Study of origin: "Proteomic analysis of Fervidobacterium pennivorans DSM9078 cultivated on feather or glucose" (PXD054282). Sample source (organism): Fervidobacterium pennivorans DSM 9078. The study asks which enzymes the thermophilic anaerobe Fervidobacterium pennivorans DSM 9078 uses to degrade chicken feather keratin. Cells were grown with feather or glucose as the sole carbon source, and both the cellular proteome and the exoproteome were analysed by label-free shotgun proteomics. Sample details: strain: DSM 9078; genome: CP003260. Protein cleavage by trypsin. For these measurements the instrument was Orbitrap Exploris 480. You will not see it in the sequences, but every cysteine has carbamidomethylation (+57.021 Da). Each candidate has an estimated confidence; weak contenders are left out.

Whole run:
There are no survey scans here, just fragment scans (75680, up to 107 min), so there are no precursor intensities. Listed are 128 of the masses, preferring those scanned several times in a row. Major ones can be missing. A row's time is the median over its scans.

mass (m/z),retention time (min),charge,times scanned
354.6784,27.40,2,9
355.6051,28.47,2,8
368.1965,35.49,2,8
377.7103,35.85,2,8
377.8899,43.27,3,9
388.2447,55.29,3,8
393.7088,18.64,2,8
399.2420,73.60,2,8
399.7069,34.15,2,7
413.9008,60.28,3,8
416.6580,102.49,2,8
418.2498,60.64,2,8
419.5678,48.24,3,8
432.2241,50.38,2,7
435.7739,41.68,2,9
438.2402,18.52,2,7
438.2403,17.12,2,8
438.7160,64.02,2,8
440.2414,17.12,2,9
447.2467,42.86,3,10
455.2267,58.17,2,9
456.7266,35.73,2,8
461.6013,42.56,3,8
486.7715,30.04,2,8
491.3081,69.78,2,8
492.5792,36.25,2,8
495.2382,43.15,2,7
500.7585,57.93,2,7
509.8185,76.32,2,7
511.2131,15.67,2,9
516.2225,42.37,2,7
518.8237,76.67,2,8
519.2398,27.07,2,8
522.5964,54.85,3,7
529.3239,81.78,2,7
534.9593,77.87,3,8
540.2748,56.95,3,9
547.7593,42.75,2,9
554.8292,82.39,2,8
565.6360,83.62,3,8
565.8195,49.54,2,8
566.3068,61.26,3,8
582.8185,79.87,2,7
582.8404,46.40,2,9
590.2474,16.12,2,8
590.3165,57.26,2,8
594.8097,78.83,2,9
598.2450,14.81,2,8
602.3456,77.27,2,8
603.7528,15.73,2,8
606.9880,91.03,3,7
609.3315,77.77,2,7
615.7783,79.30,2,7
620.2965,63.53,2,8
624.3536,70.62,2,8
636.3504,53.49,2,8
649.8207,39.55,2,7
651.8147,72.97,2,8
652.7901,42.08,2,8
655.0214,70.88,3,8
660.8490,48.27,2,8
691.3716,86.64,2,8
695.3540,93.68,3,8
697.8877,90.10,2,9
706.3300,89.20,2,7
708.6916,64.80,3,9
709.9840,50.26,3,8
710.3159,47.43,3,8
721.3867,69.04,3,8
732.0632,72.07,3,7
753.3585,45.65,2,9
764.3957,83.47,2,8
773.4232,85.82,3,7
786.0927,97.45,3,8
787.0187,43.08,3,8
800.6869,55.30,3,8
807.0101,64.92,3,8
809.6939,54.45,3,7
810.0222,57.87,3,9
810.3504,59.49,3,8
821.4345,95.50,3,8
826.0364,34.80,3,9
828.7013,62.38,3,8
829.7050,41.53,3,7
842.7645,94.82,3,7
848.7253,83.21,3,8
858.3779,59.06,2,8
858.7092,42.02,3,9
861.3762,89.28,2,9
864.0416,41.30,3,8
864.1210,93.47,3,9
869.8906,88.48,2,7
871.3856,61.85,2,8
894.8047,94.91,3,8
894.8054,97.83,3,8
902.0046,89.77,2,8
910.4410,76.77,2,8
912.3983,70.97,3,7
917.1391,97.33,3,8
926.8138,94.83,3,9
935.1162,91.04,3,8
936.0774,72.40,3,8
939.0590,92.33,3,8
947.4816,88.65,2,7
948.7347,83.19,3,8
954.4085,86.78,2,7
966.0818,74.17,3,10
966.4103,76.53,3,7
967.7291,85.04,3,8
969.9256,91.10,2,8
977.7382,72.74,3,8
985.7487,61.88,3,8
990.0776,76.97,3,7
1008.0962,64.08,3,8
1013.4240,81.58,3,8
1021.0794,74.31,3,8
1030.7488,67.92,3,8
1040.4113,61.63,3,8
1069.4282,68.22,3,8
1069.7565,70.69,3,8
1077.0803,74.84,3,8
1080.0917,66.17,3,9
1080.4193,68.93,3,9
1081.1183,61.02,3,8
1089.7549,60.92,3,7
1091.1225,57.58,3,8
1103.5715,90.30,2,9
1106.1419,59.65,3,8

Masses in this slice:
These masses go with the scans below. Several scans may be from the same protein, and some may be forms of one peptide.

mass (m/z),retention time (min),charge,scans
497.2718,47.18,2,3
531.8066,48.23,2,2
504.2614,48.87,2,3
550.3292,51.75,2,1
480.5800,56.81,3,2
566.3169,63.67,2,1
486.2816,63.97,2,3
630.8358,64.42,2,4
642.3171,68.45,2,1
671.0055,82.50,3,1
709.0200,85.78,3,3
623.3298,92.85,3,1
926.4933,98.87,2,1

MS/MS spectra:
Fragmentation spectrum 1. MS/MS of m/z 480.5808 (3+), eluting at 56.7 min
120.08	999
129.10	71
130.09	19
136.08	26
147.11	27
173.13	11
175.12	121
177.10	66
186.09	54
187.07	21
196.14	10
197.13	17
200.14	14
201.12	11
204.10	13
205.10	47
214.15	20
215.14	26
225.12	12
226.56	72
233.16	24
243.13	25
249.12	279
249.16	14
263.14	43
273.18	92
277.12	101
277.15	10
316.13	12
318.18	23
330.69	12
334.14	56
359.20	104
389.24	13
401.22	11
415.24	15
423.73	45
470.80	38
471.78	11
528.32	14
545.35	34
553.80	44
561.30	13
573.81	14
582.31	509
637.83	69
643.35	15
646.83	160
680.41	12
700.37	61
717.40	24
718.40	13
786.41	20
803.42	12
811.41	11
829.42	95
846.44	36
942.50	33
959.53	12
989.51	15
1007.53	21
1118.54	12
Plausible peptides:
1. FEGFIEGDITRR (0.99)
From: 5'-nucleotidase/2',3'-cyclic phosphodiesterase-like hydrolase (Ferpe_1001, H9UC67)
Marked peaks: 175.12 [y(1)] | 545.35 [y(4)] | 273.18 [y(4)^2] | 330.69 [y(5)^2] | 717.40 [y(6)] | 359.20 [y(6)^2] | 846.44 [y(7)] | 423.73 [y(7)^2] | 959.53 [y(8)] | 553.80 [y(9)^2] | 582.31 [y(10)^2] | 646.83 [y(11)^2] | 277.12 [b(2)] | 334.14 [b(3)] | 415.24 [y(3)-17] | 528.32 [y(4)-17] | 643.35 [y(5)-17] | 700.37 [y(6)-17] | 829.42 [y(7)-17] | 942.50 [y(8)-17] | 637.83 [y(11)-18^2] | 316.13 [b(3)-18] | 249.12 [a(2)] | 177.10 [internal GF-28] | 187.07 [internal EG] | 197.13 [internal IT-18] | 205.10 [internal GF] | 215.14 [internal IT] | 225.12 [internal IE-18] | 243.13 [internal IE] | 318.18 [internal GFI] | 120.08 [imm(F)]

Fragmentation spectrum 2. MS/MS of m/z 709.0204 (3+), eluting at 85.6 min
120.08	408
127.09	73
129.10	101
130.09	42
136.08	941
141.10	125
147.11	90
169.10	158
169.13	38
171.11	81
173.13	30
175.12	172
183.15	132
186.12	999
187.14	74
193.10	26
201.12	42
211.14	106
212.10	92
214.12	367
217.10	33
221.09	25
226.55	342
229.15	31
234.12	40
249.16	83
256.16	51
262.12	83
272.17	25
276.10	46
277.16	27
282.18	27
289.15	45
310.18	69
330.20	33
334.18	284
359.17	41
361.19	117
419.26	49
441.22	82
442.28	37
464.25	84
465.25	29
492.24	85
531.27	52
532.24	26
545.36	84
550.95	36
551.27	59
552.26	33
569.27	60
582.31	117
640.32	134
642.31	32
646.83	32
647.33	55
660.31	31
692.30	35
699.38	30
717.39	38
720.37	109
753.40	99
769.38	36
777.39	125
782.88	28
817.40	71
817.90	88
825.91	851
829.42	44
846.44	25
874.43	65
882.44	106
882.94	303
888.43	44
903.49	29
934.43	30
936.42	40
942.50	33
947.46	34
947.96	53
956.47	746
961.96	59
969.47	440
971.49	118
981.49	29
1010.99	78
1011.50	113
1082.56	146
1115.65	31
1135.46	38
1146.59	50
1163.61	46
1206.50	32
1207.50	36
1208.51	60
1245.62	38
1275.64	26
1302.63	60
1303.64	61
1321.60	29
Compared with scan 1, the neutral mass is about 685.32 Da heavier. Recurring here: that scan's y(1), y(6), y(7), y(10)^2 and y(11)^2.
Plausible peptides:
1. NVFNPNFEGFIEGDITRR (0.99)
From: 5'-nucleotidase/2',3'-cyclic phosphodiesterase-like hydrolase (Ferpe_1001, H9UC67)
Marked peaks: 175.12 [y(1)] | 717.39 [y(6)] | 846.44 [y(7)] | 1163.61 [y(10)] | 582.31 [y(10)^2] | 646.83 [y(11)^2] | 720.37 [y(12)^2] | 777.39 [y(13)^2] | 825.91 [y(14)^2] | 882.94 [y(15)^2] | 956.47 [y(16)^2] | 214.12 [b(2)] | 361.19 [b(3)] | 829.42 [y(7)-17] | 942.50 [y(8)-17] | 1146.59 [y(10)-17] | 1275.64 [y(11)-17] | 817.40 [y(14)-17^2] | 874.43 [y(15)-17^2] | 947.46 [y(16)-18^2] | 947.96 [y(16)-17^2] | 186.12 [a(2)] | 212.10 [internal NP] | 234.12 [internal FN-28] | 262.12 [internal FN] | 359.17 [internal FNP] | 692.30 [internal PNFEGF] | 120.08 [imm(F)] | 817.90 [y(14)-17^2 M+1]

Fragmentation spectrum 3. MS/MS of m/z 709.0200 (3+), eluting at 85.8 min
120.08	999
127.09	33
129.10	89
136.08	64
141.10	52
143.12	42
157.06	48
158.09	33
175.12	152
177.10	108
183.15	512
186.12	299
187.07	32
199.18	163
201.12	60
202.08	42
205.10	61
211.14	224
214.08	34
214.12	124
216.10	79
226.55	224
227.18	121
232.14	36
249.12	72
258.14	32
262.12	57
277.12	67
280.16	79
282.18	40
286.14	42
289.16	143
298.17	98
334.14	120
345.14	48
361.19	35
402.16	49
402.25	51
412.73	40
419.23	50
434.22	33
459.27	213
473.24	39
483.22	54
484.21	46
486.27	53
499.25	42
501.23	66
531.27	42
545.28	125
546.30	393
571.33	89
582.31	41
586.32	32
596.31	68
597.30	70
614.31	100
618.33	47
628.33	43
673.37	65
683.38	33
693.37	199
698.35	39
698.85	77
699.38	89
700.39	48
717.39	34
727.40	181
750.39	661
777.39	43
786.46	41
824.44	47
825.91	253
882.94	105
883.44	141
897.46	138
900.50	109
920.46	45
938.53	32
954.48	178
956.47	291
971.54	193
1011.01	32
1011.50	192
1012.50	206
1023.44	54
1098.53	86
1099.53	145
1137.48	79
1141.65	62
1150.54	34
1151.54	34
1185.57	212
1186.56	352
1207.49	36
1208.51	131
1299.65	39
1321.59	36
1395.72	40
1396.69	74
Same precursor as scan 2 and at about the same time. Shared peaks include scan 2's b(3), y(1), y(6), y(10)^2, y(13)^2, y(14)^2, y(15)^2 and y(16)^2.
Plausible peptides:
1. NVFNPNFEGFIEGDITRR (0.90)
From: 5'-nucleotidase/2',3'-cyclic phosphodiesterase-like hydrolase (Ferpe_1001, H9UC67)
Marked peaks: 175.12 [y(1)] | 717.39 [y(6)] | 582.31 [y(10)^2] | 777.39 [y(13)^2] | 825.91 [y(14)^2] | 882.94 [y(15)^2] | 956.47 [y(16)^2] | 214.12 [b(2)] | 361.19 [b(3)] | 158.09 [y(1)-17] | 186.12 [a(2)] | 286.14 [internal GDI] | 334.14 [internal FEG] | 120.08 [imm(F)] | 883.44 [y(15)^2 M+1]

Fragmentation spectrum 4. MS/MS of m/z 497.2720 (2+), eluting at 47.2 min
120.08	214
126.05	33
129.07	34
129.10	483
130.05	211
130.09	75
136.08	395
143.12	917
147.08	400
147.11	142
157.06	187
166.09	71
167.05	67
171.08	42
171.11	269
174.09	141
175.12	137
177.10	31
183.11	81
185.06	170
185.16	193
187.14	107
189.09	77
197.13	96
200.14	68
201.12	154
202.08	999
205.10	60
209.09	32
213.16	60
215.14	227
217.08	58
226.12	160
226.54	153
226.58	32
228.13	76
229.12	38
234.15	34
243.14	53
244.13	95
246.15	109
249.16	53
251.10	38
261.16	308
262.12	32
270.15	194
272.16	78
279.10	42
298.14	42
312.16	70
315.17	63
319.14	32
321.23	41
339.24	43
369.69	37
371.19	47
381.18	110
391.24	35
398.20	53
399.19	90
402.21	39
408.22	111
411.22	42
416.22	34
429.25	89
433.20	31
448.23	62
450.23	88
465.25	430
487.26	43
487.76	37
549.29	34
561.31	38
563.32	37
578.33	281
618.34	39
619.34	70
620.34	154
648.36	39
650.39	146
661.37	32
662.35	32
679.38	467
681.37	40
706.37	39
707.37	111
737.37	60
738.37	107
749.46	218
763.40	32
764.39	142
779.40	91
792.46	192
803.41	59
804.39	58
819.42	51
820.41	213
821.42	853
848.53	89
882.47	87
Plausible peptides:
1. SNITIGFNK (0.99)
From: 5'-nucleotidase/2',3'-cyclic phosphodiesterase-like hydrolase (Ferpe_1001, H9UC67)
Marked peaks: 147.11 [y(1)] | 261.16 [y(2)] | 408.22 [y(3)] | 465.25 [y(4)] | 578.33 [y(5)] | 679.38 [y(6)] | 792.46 [y(7)] | 202.08 [b(2)] | 315.17 [b(3)] | 416.22 [b(4)] | 129.10 [y(1)-18] | 130.09 [y(1)-17] | 244.13 [y(2)-17] | 561.31 [y(5)-17] | 661.37 [y(6)-18] | 662.35 [y(6)-17] | 185.06 [b(2)-17] | 298.14 [b(3)-17] | 398.20 [b(4)-18] | 399.19 [b(4)-17] | 174.09 [a(2)] | 272.16 [internal TIG] | 319.14 [internal GFN] | 120.08 [imm(F)]

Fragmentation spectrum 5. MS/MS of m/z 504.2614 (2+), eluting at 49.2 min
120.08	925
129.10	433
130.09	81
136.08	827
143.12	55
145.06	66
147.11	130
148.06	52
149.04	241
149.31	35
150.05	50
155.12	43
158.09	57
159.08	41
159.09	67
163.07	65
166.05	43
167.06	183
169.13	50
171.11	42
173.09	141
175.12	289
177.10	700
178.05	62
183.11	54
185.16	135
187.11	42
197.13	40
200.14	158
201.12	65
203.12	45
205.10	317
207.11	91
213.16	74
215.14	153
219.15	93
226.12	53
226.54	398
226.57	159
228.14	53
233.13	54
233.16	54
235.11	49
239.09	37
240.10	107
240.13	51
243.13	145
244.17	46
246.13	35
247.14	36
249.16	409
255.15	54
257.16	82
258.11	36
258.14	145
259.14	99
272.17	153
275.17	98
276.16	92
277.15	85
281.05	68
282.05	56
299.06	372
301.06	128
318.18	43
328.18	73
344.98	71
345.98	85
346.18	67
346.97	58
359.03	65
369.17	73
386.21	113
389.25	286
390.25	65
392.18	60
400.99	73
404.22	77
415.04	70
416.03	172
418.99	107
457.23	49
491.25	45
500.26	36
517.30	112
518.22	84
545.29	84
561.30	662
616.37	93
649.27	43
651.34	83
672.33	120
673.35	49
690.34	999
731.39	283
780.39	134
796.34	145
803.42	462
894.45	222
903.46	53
Plausible peptides:
1. GFIEGDITR (0.99)
From: 5'-nucleotidase/2',3'-cyclic phosphodiesterase-like hydrolase (Ferpe_1001, H9UC67)
Marked peaks: 175.12 [y(1)] | 276.16 [y(2)] | 389.25 [y(3)] | 561.30 [y(5)] | 690.34 [y(6)] | 803.42 [y(7)] | 205.10 [b(2)] | 318.18 [b(3)] | 158.09 [y(1)-17] | 259.14 [y(2)-17] | 672.33 [y(6)-18] | 177.10 [a(2)] | 120.08 [imm(F)]

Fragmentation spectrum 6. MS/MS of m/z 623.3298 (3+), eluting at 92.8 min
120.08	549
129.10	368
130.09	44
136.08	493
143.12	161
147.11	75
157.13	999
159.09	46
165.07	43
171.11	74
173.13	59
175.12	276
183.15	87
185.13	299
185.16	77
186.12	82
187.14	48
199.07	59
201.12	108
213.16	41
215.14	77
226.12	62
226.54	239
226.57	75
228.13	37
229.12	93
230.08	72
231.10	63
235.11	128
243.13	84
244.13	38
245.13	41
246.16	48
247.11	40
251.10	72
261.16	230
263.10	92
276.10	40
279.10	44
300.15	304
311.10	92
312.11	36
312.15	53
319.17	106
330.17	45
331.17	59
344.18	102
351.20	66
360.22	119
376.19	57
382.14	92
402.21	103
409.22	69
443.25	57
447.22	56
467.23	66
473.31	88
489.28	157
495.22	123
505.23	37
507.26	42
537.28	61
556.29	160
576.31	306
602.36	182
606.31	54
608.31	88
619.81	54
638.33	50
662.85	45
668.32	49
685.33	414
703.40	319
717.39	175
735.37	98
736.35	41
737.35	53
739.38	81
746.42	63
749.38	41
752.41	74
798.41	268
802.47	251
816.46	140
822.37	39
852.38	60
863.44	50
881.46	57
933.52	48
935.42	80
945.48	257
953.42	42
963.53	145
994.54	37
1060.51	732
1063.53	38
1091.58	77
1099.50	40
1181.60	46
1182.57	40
Plausible peptides:
1. YM[+15.9949]AILEDTLVTEIVNK (0.99)
From: 5'-nucleotidase/2',3'-cyclic phosphodiesterase-like hydrolase (Ferpe_1001, H9UC67)
Marked peaks: 147.11 [y(1)] | 261.16 [y(2)] | 360.22 [y(3)] | 473.31 [y(4)] | 602.36 [y(5)] | 703.40 [y(6)] | 802.47 [y(7)] | 311.10 [b(2)] | 382.14 [b(3)] | 495.22 [b(4)] | 608.31 [b(5)] | 737.35 [b(6)] | 852.38 [b(7)] | 953.42 [b(8)] | 129.10 [y(1)-18] | 130.09 [y(1)-17] | 244.13 [y(2)-17] | 247.11 [b(2)-64] | 935.42 [b(8)-18] | 467.23 [a(4)] | 136.08 [imm(Y)]

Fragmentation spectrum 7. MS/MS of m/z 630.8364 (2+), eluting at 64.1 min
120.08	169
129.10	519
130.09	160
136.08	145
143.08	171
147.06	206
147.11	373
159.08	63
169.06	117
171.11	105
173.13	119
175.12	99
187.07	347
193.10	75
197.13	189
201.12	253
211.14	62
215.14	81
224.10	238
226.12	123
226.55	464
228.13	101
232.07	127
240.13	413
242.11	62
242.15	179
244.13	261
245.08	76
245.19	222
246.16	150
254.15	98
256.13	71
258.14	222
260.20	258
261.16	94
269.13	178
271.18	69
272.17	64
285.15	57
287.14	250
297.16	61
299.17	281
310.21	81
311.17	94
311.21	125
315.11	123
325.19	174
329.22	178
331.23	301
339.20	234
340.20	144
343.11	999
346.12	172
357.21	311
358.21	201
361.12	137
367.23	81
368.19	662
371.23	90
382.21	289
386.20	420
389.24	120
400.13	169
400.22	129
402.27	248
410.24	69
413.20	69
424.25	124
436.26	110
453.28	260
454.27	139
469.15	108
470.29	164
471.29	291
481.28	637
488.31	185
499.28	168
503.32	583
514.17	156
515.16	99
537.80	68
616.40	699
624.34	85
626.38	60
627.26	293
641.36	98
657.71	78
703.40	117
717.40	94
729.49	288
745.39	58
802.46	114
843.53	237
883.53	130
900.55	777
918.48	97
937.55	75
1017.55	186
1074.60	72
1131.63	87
Against scan 6, the neutral mass is about 607.31 Da lighter. Recurring here: that scan's y(1), y(2), y(6) and y(7). Moved by the same mass: that scan's b(7) to 245.08 (b(2) here).
Plausible peptides:
1. EDTLVTEIVNK (0.75)
From: 5'-nucleotidase/2',3'-cyclic phosphodiesterase-like hydrolase (Ferpe_1001, H9UC67), if the peptide is right
Marked peaks: 147.11 [y(1)] | 261.16 [y(2)] | 703.40 [y(6)] | 802.46 [y(7)] | 1131.63 [y(10)] | 245.08 [b(2)] | 346.12 [b(3)] | 129.10 [y(1)-18] | 130.09 [y(1)-17] | 244.13 [y(2)-17]

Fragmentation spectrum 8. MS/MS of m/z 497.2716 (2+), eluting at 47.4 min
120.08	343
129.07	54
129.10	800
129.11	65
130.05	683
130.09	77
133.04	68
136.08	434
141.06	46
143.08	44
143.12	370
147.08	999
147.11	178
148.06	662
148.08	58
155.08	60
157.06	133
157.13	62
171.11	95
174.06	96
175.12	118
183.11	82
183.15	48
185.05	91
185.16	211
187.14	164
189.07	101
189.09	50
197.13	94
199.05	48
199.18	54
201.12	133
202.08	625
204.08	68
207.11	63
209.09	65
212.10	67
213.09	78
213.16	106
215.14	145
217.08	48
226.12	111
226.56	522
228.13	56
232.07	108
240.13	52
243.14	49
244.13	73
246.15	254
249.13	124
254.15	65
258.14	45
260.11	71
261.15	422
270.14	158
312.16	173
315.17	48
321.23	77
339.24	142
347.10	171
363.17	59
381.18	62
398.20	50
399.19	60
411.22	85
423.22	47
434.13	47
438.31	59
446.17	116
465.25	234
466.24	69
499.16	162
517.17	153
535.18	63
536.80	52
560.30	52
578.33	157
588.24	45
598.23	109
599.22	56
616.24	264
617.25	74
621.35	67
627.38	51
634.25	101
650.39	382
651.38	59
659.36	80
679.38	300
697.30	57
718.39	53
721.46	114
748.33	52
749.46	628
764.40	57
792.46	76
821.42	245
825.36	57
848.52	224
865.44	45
The same precursor as scan 4 and at about the same time. Recurring here: scan 4's b(2), b(3), y(1), y(4), y(5), y(6) and y(7).
Plausible peptides:
1. SNITIGFNK (0.98)
From: 5'-nucleotidase/2',3'-cyclic phosphodiesterase-like hydrolase (Ferpe_1001, H9UC67)
Marked peaks: 147.11 [y(1)] | 465.25 [y(4)] | 578.33 [y(5)] | 679.38 [y(6)] | 792.46 [y(7)] | 202.08 [b(2)] | 315.17 [b(3)] | 129.10 [y(1)-18] | 130.09 [y(1)-17] | 244.13 [y(2)-17] | 185.05 [b(2)-17] | 398.20 [b(4)-18] | 399.19 [b(4)-17] | 120.08 [imm(F)]

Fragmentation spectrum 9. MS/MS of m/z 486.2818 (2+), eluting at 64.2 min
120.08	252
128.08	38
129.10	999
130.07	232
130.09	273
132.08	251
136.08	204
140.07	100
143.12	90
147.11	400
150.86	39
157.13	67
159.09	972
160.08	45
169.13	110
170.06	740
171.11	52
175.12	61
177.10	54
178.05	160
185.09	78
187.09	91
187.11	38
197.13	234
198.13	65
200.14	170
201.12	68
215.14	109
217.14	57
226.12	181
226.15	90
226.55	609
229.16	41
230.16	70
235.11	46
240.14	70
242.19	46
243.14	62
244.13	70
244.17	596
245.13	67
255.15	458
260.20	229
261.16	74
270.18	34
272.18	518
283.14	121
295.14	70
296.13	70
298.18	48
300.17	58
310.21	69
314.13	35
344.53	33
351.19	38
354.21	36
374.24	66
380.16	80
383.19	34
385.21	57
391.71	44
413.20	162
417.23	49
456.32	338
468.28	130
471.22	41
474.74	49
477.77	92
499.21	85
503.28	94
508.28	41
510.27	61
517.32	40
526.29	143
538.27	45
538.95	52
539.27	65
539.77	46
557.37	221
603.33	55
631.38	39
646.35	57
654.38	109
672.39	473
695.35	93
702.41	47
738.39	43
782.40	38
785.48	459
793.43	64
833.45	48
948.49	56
Plausible peptides:
1. WLDTPVIK (0.99)
From: 5'-nucleotidase/2',3'-cyclic phosphodiesterase-like hydrolase (Ferpe_1001, H9UC67)
Marked peaks: 147.11 [y(1)] | 260.20 [y(2)] | 456.32 [y(4)] | 557.37 [y(5)] | 672.39 [y(6)] | 785.48 [y(7)] | 300.17 [b(2)] | 129.10 [y(1)-18] | 130.09 [y(1)-17] | 270.18 [y(5)-18^2] | 654.38 [y(6)-18] | 272.18 [a(2)] | 477.77 [precursor-17^2] | 296.13 [internal DTP-18] | 298.18 [internal TPV] | 310.21 [internal PVI] | 314.13 [internal DTP] | 159.09 [imm(W)]

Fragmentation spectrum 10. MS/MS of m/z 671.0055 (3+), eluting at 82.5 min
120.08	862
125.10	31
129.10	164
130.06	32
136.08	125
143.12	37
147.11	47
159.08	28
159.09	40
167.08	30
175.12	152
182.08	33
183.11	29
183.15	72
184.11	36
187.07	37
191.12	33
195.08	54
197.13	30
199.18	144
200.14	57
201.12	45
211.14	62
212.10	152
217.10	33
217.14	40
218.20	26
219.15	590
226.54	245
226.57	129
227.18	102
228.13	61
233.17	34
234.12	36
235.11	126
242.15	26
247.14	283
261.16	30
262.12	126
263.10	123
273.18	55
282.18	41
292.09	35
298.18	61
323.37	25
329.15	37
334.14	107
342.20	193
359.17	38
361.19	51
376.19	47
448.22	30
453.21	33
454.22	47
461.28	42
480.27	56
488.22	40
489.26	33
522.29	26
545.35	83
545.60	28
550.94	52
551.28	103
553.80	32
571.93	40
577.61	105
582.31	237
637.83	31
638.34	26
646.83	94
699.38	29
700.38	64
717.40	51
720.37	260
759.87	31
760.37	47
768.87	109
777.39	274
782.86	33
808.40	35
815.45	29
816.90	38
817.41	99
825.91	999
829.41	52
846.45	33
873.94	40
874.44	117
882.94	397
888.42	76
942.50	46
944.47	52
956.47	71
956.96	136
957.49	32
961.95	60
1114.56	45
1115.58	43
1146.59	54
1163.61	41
Relative to scan 3, the neutral mass is about 114.04 Da lighter. Recurring here: scan 3's y(1), y(6), y(10)^2, y(13)^2, y(14)^2, y(15)^2 and y(16)^2. Moved by the same mass: that scan's b(3) to 247.14 (b(2) here).
Plausible peptides:
1. VFNPNFEGFIEGDITRR (0.99)
From: 5'-nucleotidase/2',3'-cyclic phosphodiesterase-like hydrolase (Ferpe_1001, H9UC67)
Marked peaks: 175.12 [y(1)] | 545.35 [y(4)] | 273.18 [y(4)^2] | 717.40 [y(6)] | 846.45 [y(7)] | 480.27 [y(8)^2] | 553.80 [y(9)^2] | 1163.61 [y(10)] | 582.31 [y(10)^2] | 646.83 [y(11)^2] | 720.37 [y(12)^2] | 777.39 [y(13)^2] | 825.91 [y(14)^2] | 550.94 [y(14)^3] | 882.94 [y(15)^2] | 956.47 [y(16)^2] | 247.14 [b(2)] | 361.19 [b(3)] | 700.38 [y(6)-17] | 829.41 [y(7)-17] | 942.50 [y(8)-17] | 1146.59 [y(10)-17] | 637.83 [y(11)-18^2] | 768.87 [y(13)-17^2] | 817.41 [y(14)-17^2] | 873.94 [y(15)-18^2] | 219.15 [a(2)] | 159.08 [internal EG-28] | 184.11 [internal NP-28] | 187.07 [internal EG] | 212.10 [internal NP] | 233.17 [internal FI-28] | 234.12 [internal FN-28] | 261.16 [internal FI] | 262.12 [internal FN] | 334.14 [internal FEG] | 359.17 [internal FNP] | 488.22 [internal PNFE] | 120.08 [imm(F)] | 551.28 [y(14)^3 M+1] | 956.96 [y(16)^2 M+1]

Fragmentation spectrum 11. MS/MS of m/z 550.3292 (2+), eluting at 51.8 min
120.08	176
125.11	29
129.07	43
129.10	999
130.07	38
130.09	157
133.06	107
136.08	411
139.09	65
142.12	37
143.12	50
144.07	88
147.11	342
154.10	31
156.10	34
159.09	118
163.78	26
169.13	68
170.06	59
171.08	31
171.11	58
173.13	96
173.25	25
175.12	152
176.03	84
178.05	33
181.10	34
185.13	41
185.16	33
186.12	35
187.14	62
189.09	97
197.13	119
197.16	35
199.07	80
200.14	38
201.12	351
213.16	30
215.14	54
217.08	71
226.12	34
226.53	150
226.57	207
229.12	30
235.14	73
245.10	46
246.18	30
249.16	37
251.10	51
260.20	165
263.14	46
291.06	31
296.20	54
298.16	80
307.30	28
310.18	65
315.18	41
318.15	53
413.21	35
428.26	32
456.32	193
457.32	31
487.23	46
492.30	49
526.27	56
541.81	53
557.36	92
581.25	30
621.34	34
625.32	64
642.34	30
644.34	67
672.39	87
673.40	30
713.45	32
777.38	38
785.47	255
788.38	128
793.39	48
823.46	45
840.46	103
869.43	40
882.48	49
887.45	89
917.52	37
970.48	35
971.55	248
Compared with scan 9, this peptide measures about 128.09 Da heavier. Recurring here: scan 9's y(1), y(2), y(4), y(5), y(6) and y(7). Moved by the same mass: scan 9's b(2) to 428.26 (b(3) here).
Plausible peptides:
1. KWLDTPVIK (0.99)
From: 5'-nucleotidase/2',3'-cyclic phosphodiesterase-like hydrolase (Ferpe_1001, H9UC67)
Marked peaks: 147.11 [y(1)] | 260.20 [y(2)] | 456.32 [y(4)] | 557.36 [y(5)] | 672.39 [y(6)] | 785.47 [y(7)] | 971.55 [y(8)] | 315.18 [b(2)] | 428.26 [b(3)] | 644.34 [b(5)] | 840.46 [b(7)] | 129.10 [y(1)-18] | 130.09 [y(1)-17] | 298.16 [b(2)-17] | 526.27 [b(4)-17] | 541.81 [precursor-17^2] | 159.09 [imm(W)]

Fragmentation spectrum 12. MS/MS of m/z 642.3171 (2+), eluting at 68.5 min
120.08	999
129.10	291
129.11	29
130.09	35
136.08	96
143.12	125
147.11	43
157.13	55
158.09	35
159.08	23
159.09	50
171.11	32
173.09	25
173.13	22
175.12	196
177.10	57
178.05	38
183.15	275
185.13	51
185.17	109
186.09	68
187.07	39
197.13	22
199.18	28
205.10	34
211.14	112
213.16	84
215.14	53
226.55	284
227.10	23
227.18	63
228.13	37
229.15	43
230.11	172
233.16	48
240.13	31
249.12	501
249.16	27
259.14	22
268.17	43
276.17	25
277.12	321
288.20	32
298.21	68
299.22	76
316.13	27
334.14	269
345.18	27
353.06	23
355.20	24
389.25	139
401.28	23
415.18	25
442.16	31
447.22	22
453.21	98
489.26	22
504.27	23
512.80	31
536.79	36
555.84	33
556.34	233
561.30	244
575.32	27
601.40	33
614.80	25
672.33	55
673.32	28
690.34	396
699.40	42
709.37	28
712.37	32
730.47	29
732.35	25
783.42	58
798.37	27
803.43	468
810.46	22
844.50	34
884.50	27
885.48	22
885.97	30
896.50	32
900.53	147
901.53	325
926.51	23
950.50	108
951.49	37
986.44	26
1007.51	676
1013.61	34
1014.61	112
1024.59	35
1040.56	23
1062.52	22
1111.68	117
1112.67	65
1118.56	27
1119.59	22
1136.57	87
Compared with scan 1, the neutral mass is about 156.10 Da lighter. The peaks in common include scan 1's b(2), b(3) and y(1). Moved by the same mass: scan 1's y(4) to 389.25 (y(3) here), y(6) to 561.30 (y(5) here), y(7) to 690.34 (y(6) here), y(8) to 803.43 (y(7) here).
Plausible peptides:
1. FEGFIEGDITR (0.99)
From: 5'-nucleotidase/2',3'-cyclic phosphodiesterase-like hydrolase (Ferpe_1001, H9UC67)
Marked peaks: 175.12 [y(1)] | 276.17 [y(2)] | 389.25 [y(3)] | 504.27 [y(4)] | 561.30 [y(5)] | 690.34 [y(6)] | 803.43 [y(7)] | 950.50 [y(8)] | 1007.51 [y(9)] | 277.12 [b(2)] | 334.14 [b(3)] | 158.09 [y(1)-17] | 259.14 [y(2)-17] | 672.33 [y(6)-18] | 316.13 [b(3)-18] | 249.12 [a(2)] | 159.08 [internal EG-28] | 177.10 [internal GF-28] | 187.07 [internal EG] | 197.13 [internal IT-18] | 205.10 [internal GF] | 215.14 [internal IT] | 415.18 [internal IEGD] | 447.22 [internal EGFI] | 120.08 [imm(F)] | 129.11 [imm(R)]

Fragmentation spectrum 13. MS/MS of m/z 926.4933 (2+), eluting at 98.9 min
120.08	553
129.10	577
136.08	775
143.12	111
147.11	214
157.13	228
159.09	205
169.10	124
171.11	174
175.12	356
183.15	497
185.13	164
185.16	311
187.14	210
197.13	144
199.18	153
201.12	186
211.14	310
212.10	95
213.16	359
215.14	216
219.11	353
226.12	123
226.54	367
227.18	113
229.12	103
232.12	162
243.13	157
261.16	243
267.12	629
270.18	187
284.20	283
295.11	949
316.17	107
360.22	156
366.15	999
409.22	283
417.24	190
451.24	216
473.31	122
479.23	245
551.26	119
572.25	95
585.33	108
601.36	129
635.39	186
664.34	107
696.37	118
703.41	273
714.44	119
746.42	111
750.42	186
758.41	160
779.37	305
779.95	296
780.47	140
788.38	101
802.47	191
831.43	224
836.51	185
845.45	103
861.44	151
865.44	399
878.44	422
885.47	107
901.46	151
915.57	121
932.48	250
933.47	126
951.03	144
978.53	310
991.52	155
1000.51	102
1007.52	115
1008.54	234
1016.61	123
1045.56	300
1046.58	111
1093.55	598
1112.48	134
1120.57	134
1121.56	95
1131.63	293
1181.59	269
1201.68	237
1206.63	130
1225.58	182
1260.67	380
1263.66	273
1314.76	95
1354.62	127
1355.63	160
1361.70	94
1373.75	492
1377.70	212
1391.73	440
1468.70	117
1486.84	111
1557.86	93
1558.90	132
Against scan 6, the neutral mass is about 16.00 Da lighter. The peaks in common include that scan's y(1), y(2), y(3), y(4), y(6) and y(7). Moved by the same mass: scan 6's b(2) to 295.11, b(3) to 366.15, b(4) to 479.23.
Plausible peptides:
1. YMAILEDTLVTEIVNK (0.99)
From: 5'-nucleotidase/2',3'-cyclic phosphodiesterase-like hydrolase (Ferpe_1001, H9UC67)
Marked peaks: 147.11 [y(1)] | 261.16 [y(2)] | 360.22 [y(3)] | 473.31 [y(4)] | 703.41 [y(6)] | 802.47 [y(7)] | 1016.61 [y(9)] | 1131.63 [y(10)] | 1260.67 [y(11)] | 1373.75 [y(12)] | 1486.84 [y(13)] | 1557.86 [y(14)] | 295.11 [b(2)] | 366.15 [b(3)] | 479.23 [b(4)] | 129.10 [y(1)-18] | 585.33 [y(5)-17] | 267.12 [a(2)] | 451.24 [a(4)] | 316.17 [internal MAI] | 136.08 [imm(Y)]

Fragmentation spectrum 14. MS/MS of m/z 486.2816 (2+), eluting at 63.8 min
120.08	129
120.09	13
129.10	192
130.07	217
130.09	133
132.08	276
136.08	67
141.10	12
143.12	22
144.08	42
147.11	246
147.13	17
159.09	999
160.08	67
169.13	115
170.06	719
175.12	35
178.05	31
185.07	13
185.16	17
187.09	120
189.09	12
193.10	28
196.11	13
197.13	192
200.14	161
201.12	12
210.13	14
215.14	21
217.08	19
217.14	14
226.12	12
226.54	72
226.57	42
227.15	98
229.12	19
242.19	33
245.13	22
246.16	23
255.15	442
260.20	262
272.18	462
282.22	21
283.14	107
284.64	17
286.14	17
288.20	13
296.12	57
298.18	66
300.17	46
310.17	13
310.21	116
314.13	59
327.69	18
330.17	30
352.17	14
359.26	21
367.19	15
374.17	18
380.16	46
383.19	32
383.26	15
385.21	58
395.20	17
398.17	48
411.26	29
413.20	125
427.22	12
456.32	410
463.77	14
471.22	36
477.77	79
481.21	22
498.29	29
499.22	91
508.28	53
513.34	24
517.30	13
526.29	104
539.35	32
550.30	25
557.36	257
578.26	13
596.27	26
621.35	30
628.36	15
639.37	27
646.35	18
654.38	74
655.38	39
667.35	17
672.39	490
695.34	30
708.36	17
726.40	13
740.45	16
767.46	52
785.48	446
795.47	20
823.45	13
The same precursor as scan 9 and at about the same time. Recurring here: scan 9's b(2), y(1), y(2), y(4), y(5), y(6) and y(7).
Plausible peptides:
1. WLDTPVIK (0.99)
From: 5'-nucleotidase/2',3'-cyclic phosphodiesterase-like hydrolase (Ferpe_1001, H9UC67)
Marked peaks: 147.11 [y(1)] | 260.20 [y(2)] | 359.26 [y(3)] | 456.32 [y(4)] | 557.36 [y(5)] | 672.39 [y(6)] | 785.48 [y(7)] | 300.17 [b(2)] | 129.10 [y(1)-18] | 130.09 [y(1)-17] | 242.19 [y(2)-18] | 539.35 [y(5)-18] | 654.38 [y(6)-18] | 327.69 [y(6)-18^2] | 767.46 [y(7)-18] | 272.18 [a(2)] | 477.77 [precursor-17^2] | 169.13 [internal PV-28] | 189.09 [internal DT-28] | 197.13 [internal PV] | 201.12 [internal LD-28] | 217.08 [internal DT] | 229.12 [internal LD] | 296.12 [internal DTP-18] | 298.18 [internal TPV] | 310.21 [internal PVI] | 314.13 [internal DTP] | 330.17 [internal LDT] | 411.26 [internal TPVI] | 413.20 [internal DTPV] | 427.22 [internal LDTP] | 159.09 [imm(W)]

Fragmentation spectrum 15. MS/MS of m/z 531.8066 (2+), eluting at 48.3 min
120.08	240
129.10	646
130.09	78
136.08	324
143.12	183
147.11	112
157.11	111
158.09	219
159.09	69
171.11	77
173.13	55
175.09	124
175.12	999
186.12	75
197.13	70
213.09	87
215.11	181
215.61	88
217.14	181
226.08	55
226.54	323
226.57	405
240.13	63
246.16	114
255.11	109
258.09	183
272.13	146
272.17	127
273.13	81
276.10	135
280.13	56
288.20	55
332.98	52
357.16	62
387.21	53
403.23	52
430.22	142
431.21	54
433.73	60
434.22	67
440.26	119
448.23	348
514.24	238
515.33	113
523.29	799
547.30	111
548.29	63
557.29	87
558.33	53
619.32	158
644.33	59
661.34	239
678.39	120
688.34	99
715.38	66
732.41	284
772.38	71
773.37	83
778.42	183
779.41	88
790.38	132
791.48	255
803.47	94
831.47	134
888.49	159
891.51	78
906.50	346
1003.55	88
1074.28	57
Plausible peptides:
1. RDLYALVGR (0.99)
From: 5'-nucleotidase/2',3'-cyclic phosphodiesterase-like hydrolase (Ferpe_1001, H9UC67)
Marked peaks: 175.12 [y(1)] | 515.33 [y(5)] | 678.39 [y(6)] | 791.48 [y(7)] | 906.50 [y(8)] | 272.13 [b(2)] | 619.32 [b(5)] | 732.41 [b(6)] | 831.47 [b(7)] | 888.49 [b(8)] | 157.11 [y(1)-18] | 158.09 [y(1)-17] | 215.11 [y(2)-17] | 255.11 [b(2)-17] | 715.38 [b(6)-17] | 803.47 [a(7)] | 523.29 [precursor-17^2] | 136.08 [imm(Y)]

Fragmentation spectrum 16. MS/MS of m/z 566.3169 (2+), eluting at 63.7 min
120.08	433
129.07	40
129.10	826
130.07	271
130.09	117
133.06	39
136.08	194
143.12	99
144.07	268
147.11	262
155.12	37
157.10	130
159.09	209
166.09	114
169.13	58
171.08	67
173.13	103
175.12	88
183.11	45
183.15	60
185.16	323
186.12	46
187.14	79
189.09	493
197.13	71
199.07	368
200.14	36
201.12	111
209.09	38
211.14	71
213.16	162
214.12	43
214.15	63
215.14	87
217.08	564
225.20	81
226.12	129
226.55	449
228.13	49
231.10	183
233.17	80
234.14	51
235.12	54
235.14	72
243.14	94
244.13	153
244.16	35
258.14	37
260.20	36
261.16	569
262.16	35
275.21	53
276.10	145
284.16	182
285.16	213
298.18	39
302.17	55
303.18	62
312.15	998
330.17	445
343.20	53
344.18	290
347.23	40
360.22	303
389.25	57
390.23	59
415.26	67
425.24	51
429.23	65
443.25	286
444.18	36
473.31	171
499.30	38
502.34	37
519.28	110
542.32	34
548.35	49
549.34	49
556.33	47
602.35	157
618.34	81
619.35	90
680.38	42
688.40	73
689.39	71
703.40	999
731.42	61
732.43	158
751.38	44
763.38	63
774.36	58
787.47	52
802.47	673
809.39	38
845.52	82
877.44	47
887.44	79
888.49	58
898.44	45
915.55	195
Relative to scan 13, the neutral mass is about 720.35 Da lighter. The peaks in common include scan 13's y(1), y(2), y(3), y(4), y(6) and y(7).
Plausible peptides:
1. DTLVTEIVNK (0.99)
From: 5'-nucleotidase/2',3'-cyclic phosphodiesterase-like hydrolase (Ferpe_1001, H9UC67)
Marked peaks: 147.11 [y(1)] | 261.16 [y(2)] | 360.22 [y(3)] | 473.31 [y(4)] | 602.35 [y(5)] | 703.40 [y(6)] | 802.47 [y(7)] | 915.55 [y(8)] | 217.08 [b(2)] | 330.17 [b(3)] | 429.23 [b(4)] | 129.10 [y(1)-18] | 130.09 [y(1)-17] | 244.13 [y(2)-17] | 343.20 [y(3)-17] | 199.07 [b(2)-18] | 312.15 [b(3)-18] | 189.09 [a(2)] | 302.17 [a(3)] | 173.13 [internal VT-28] | 183.11 [internal VT-18] | 185.16 [internal LV-28] | 186.12 [internal VN-28] | 187.14 [internal TL-28] | 197.13 [internal TL-18] | 201.12 [internal VT] | 213.16 [internal LV] | 214.12 [internal VN] | 215.14 [internal TL] | 231.10 [internal TE] | 344.18 [internal TEI] | 415.26 [internal TLVT] | 443.25 [internal LVTE]

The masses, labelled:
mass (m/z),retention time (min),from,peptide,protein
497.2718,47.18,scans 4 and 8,SNITIGFNK,"5'-nucleotidase/2',3'-cyclic phosphodiesterase-like hydrolase (H9UC67)"
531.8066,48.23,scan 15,RDLYALVGR,"5'-nucleotidase/2',3'-cyclic phosphodiesterase-like hydrolase (H9UC67)"
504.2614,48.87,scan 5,GFIEGDITR,"5'-nucleotidase/2',3'-cyclic phosphodiesterase-like hydrolase (H9UC67)"
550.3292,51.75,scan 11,KWLDTPVIK,"5'-nucleotidase/2',3'-cyclic phosphodiesterase-like hydrolase (H9UC67)"
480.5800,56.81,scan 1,FEGFIEGDITRR,"5'-nucleotidase/2',3'-cyclic phosphodiesterase-like hydrolase (H9UC67)"
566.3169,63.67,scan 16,DTLVTEIVNK,"5'-nucleotidase/2',3'-cyclic phosphodiesterase-like hydrolase (H9UC67)"
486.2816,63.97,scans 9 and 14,WLDTPVIK,"5'-nucleotidase/2',3'-cyclic phosphodiesterase-like hydrolase (H9UC67)"
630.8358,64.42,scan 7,EDTLVTEIVNK (uncertain),"5'-nucleotidase/2',3'-cyclic phosphodiesterase-like hydrolase (H9UC67), if the peptide is right"
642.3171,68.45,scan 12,FEGFIEGDITR,"5'-nucleotidase/2',3'-cyclic phosphodiesterase-like hydrolase (H9UC67)"
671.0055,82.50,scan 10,VFNPNFEGFIEGDITRR,"5'-nucleotidase/2',3'-cyclic phosphodiesterase-like hydrolase (H9UC67)"
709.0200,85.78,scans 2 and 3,NVFNPNFEGFIEGDITRR,"5'-nucleotidase/2',3'-cyclic phosphodiesterase-like hydrolase (H9UC67)"
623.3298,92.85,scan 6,YM[+15.9949]AILEDTLVTEIVNK,"5'-nucleotidase/2',3'-cyclic phosphodiesterase-like hydrolase (H9UC67)"
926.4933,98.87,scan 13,YMAILEDTLVTEIVNK,"5'-nucleotidase/2',3'-cyclic phosphodiesterase-like hydrolase (H9UC67)"

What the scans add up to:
- Scans 1, 2, 3, 4, 5, 6, 8, 9, 10, 11, 12, 13, 14, 15 and 16: 11 peptides of 5'-nucleotidase/2',3'-cyclic phosphodiesterase-like hydrolase (Ferpe_1001, H9UC67). These scans cover residues 318-351 and 365-390 of its 599 residues. Scan 7 may belong here too.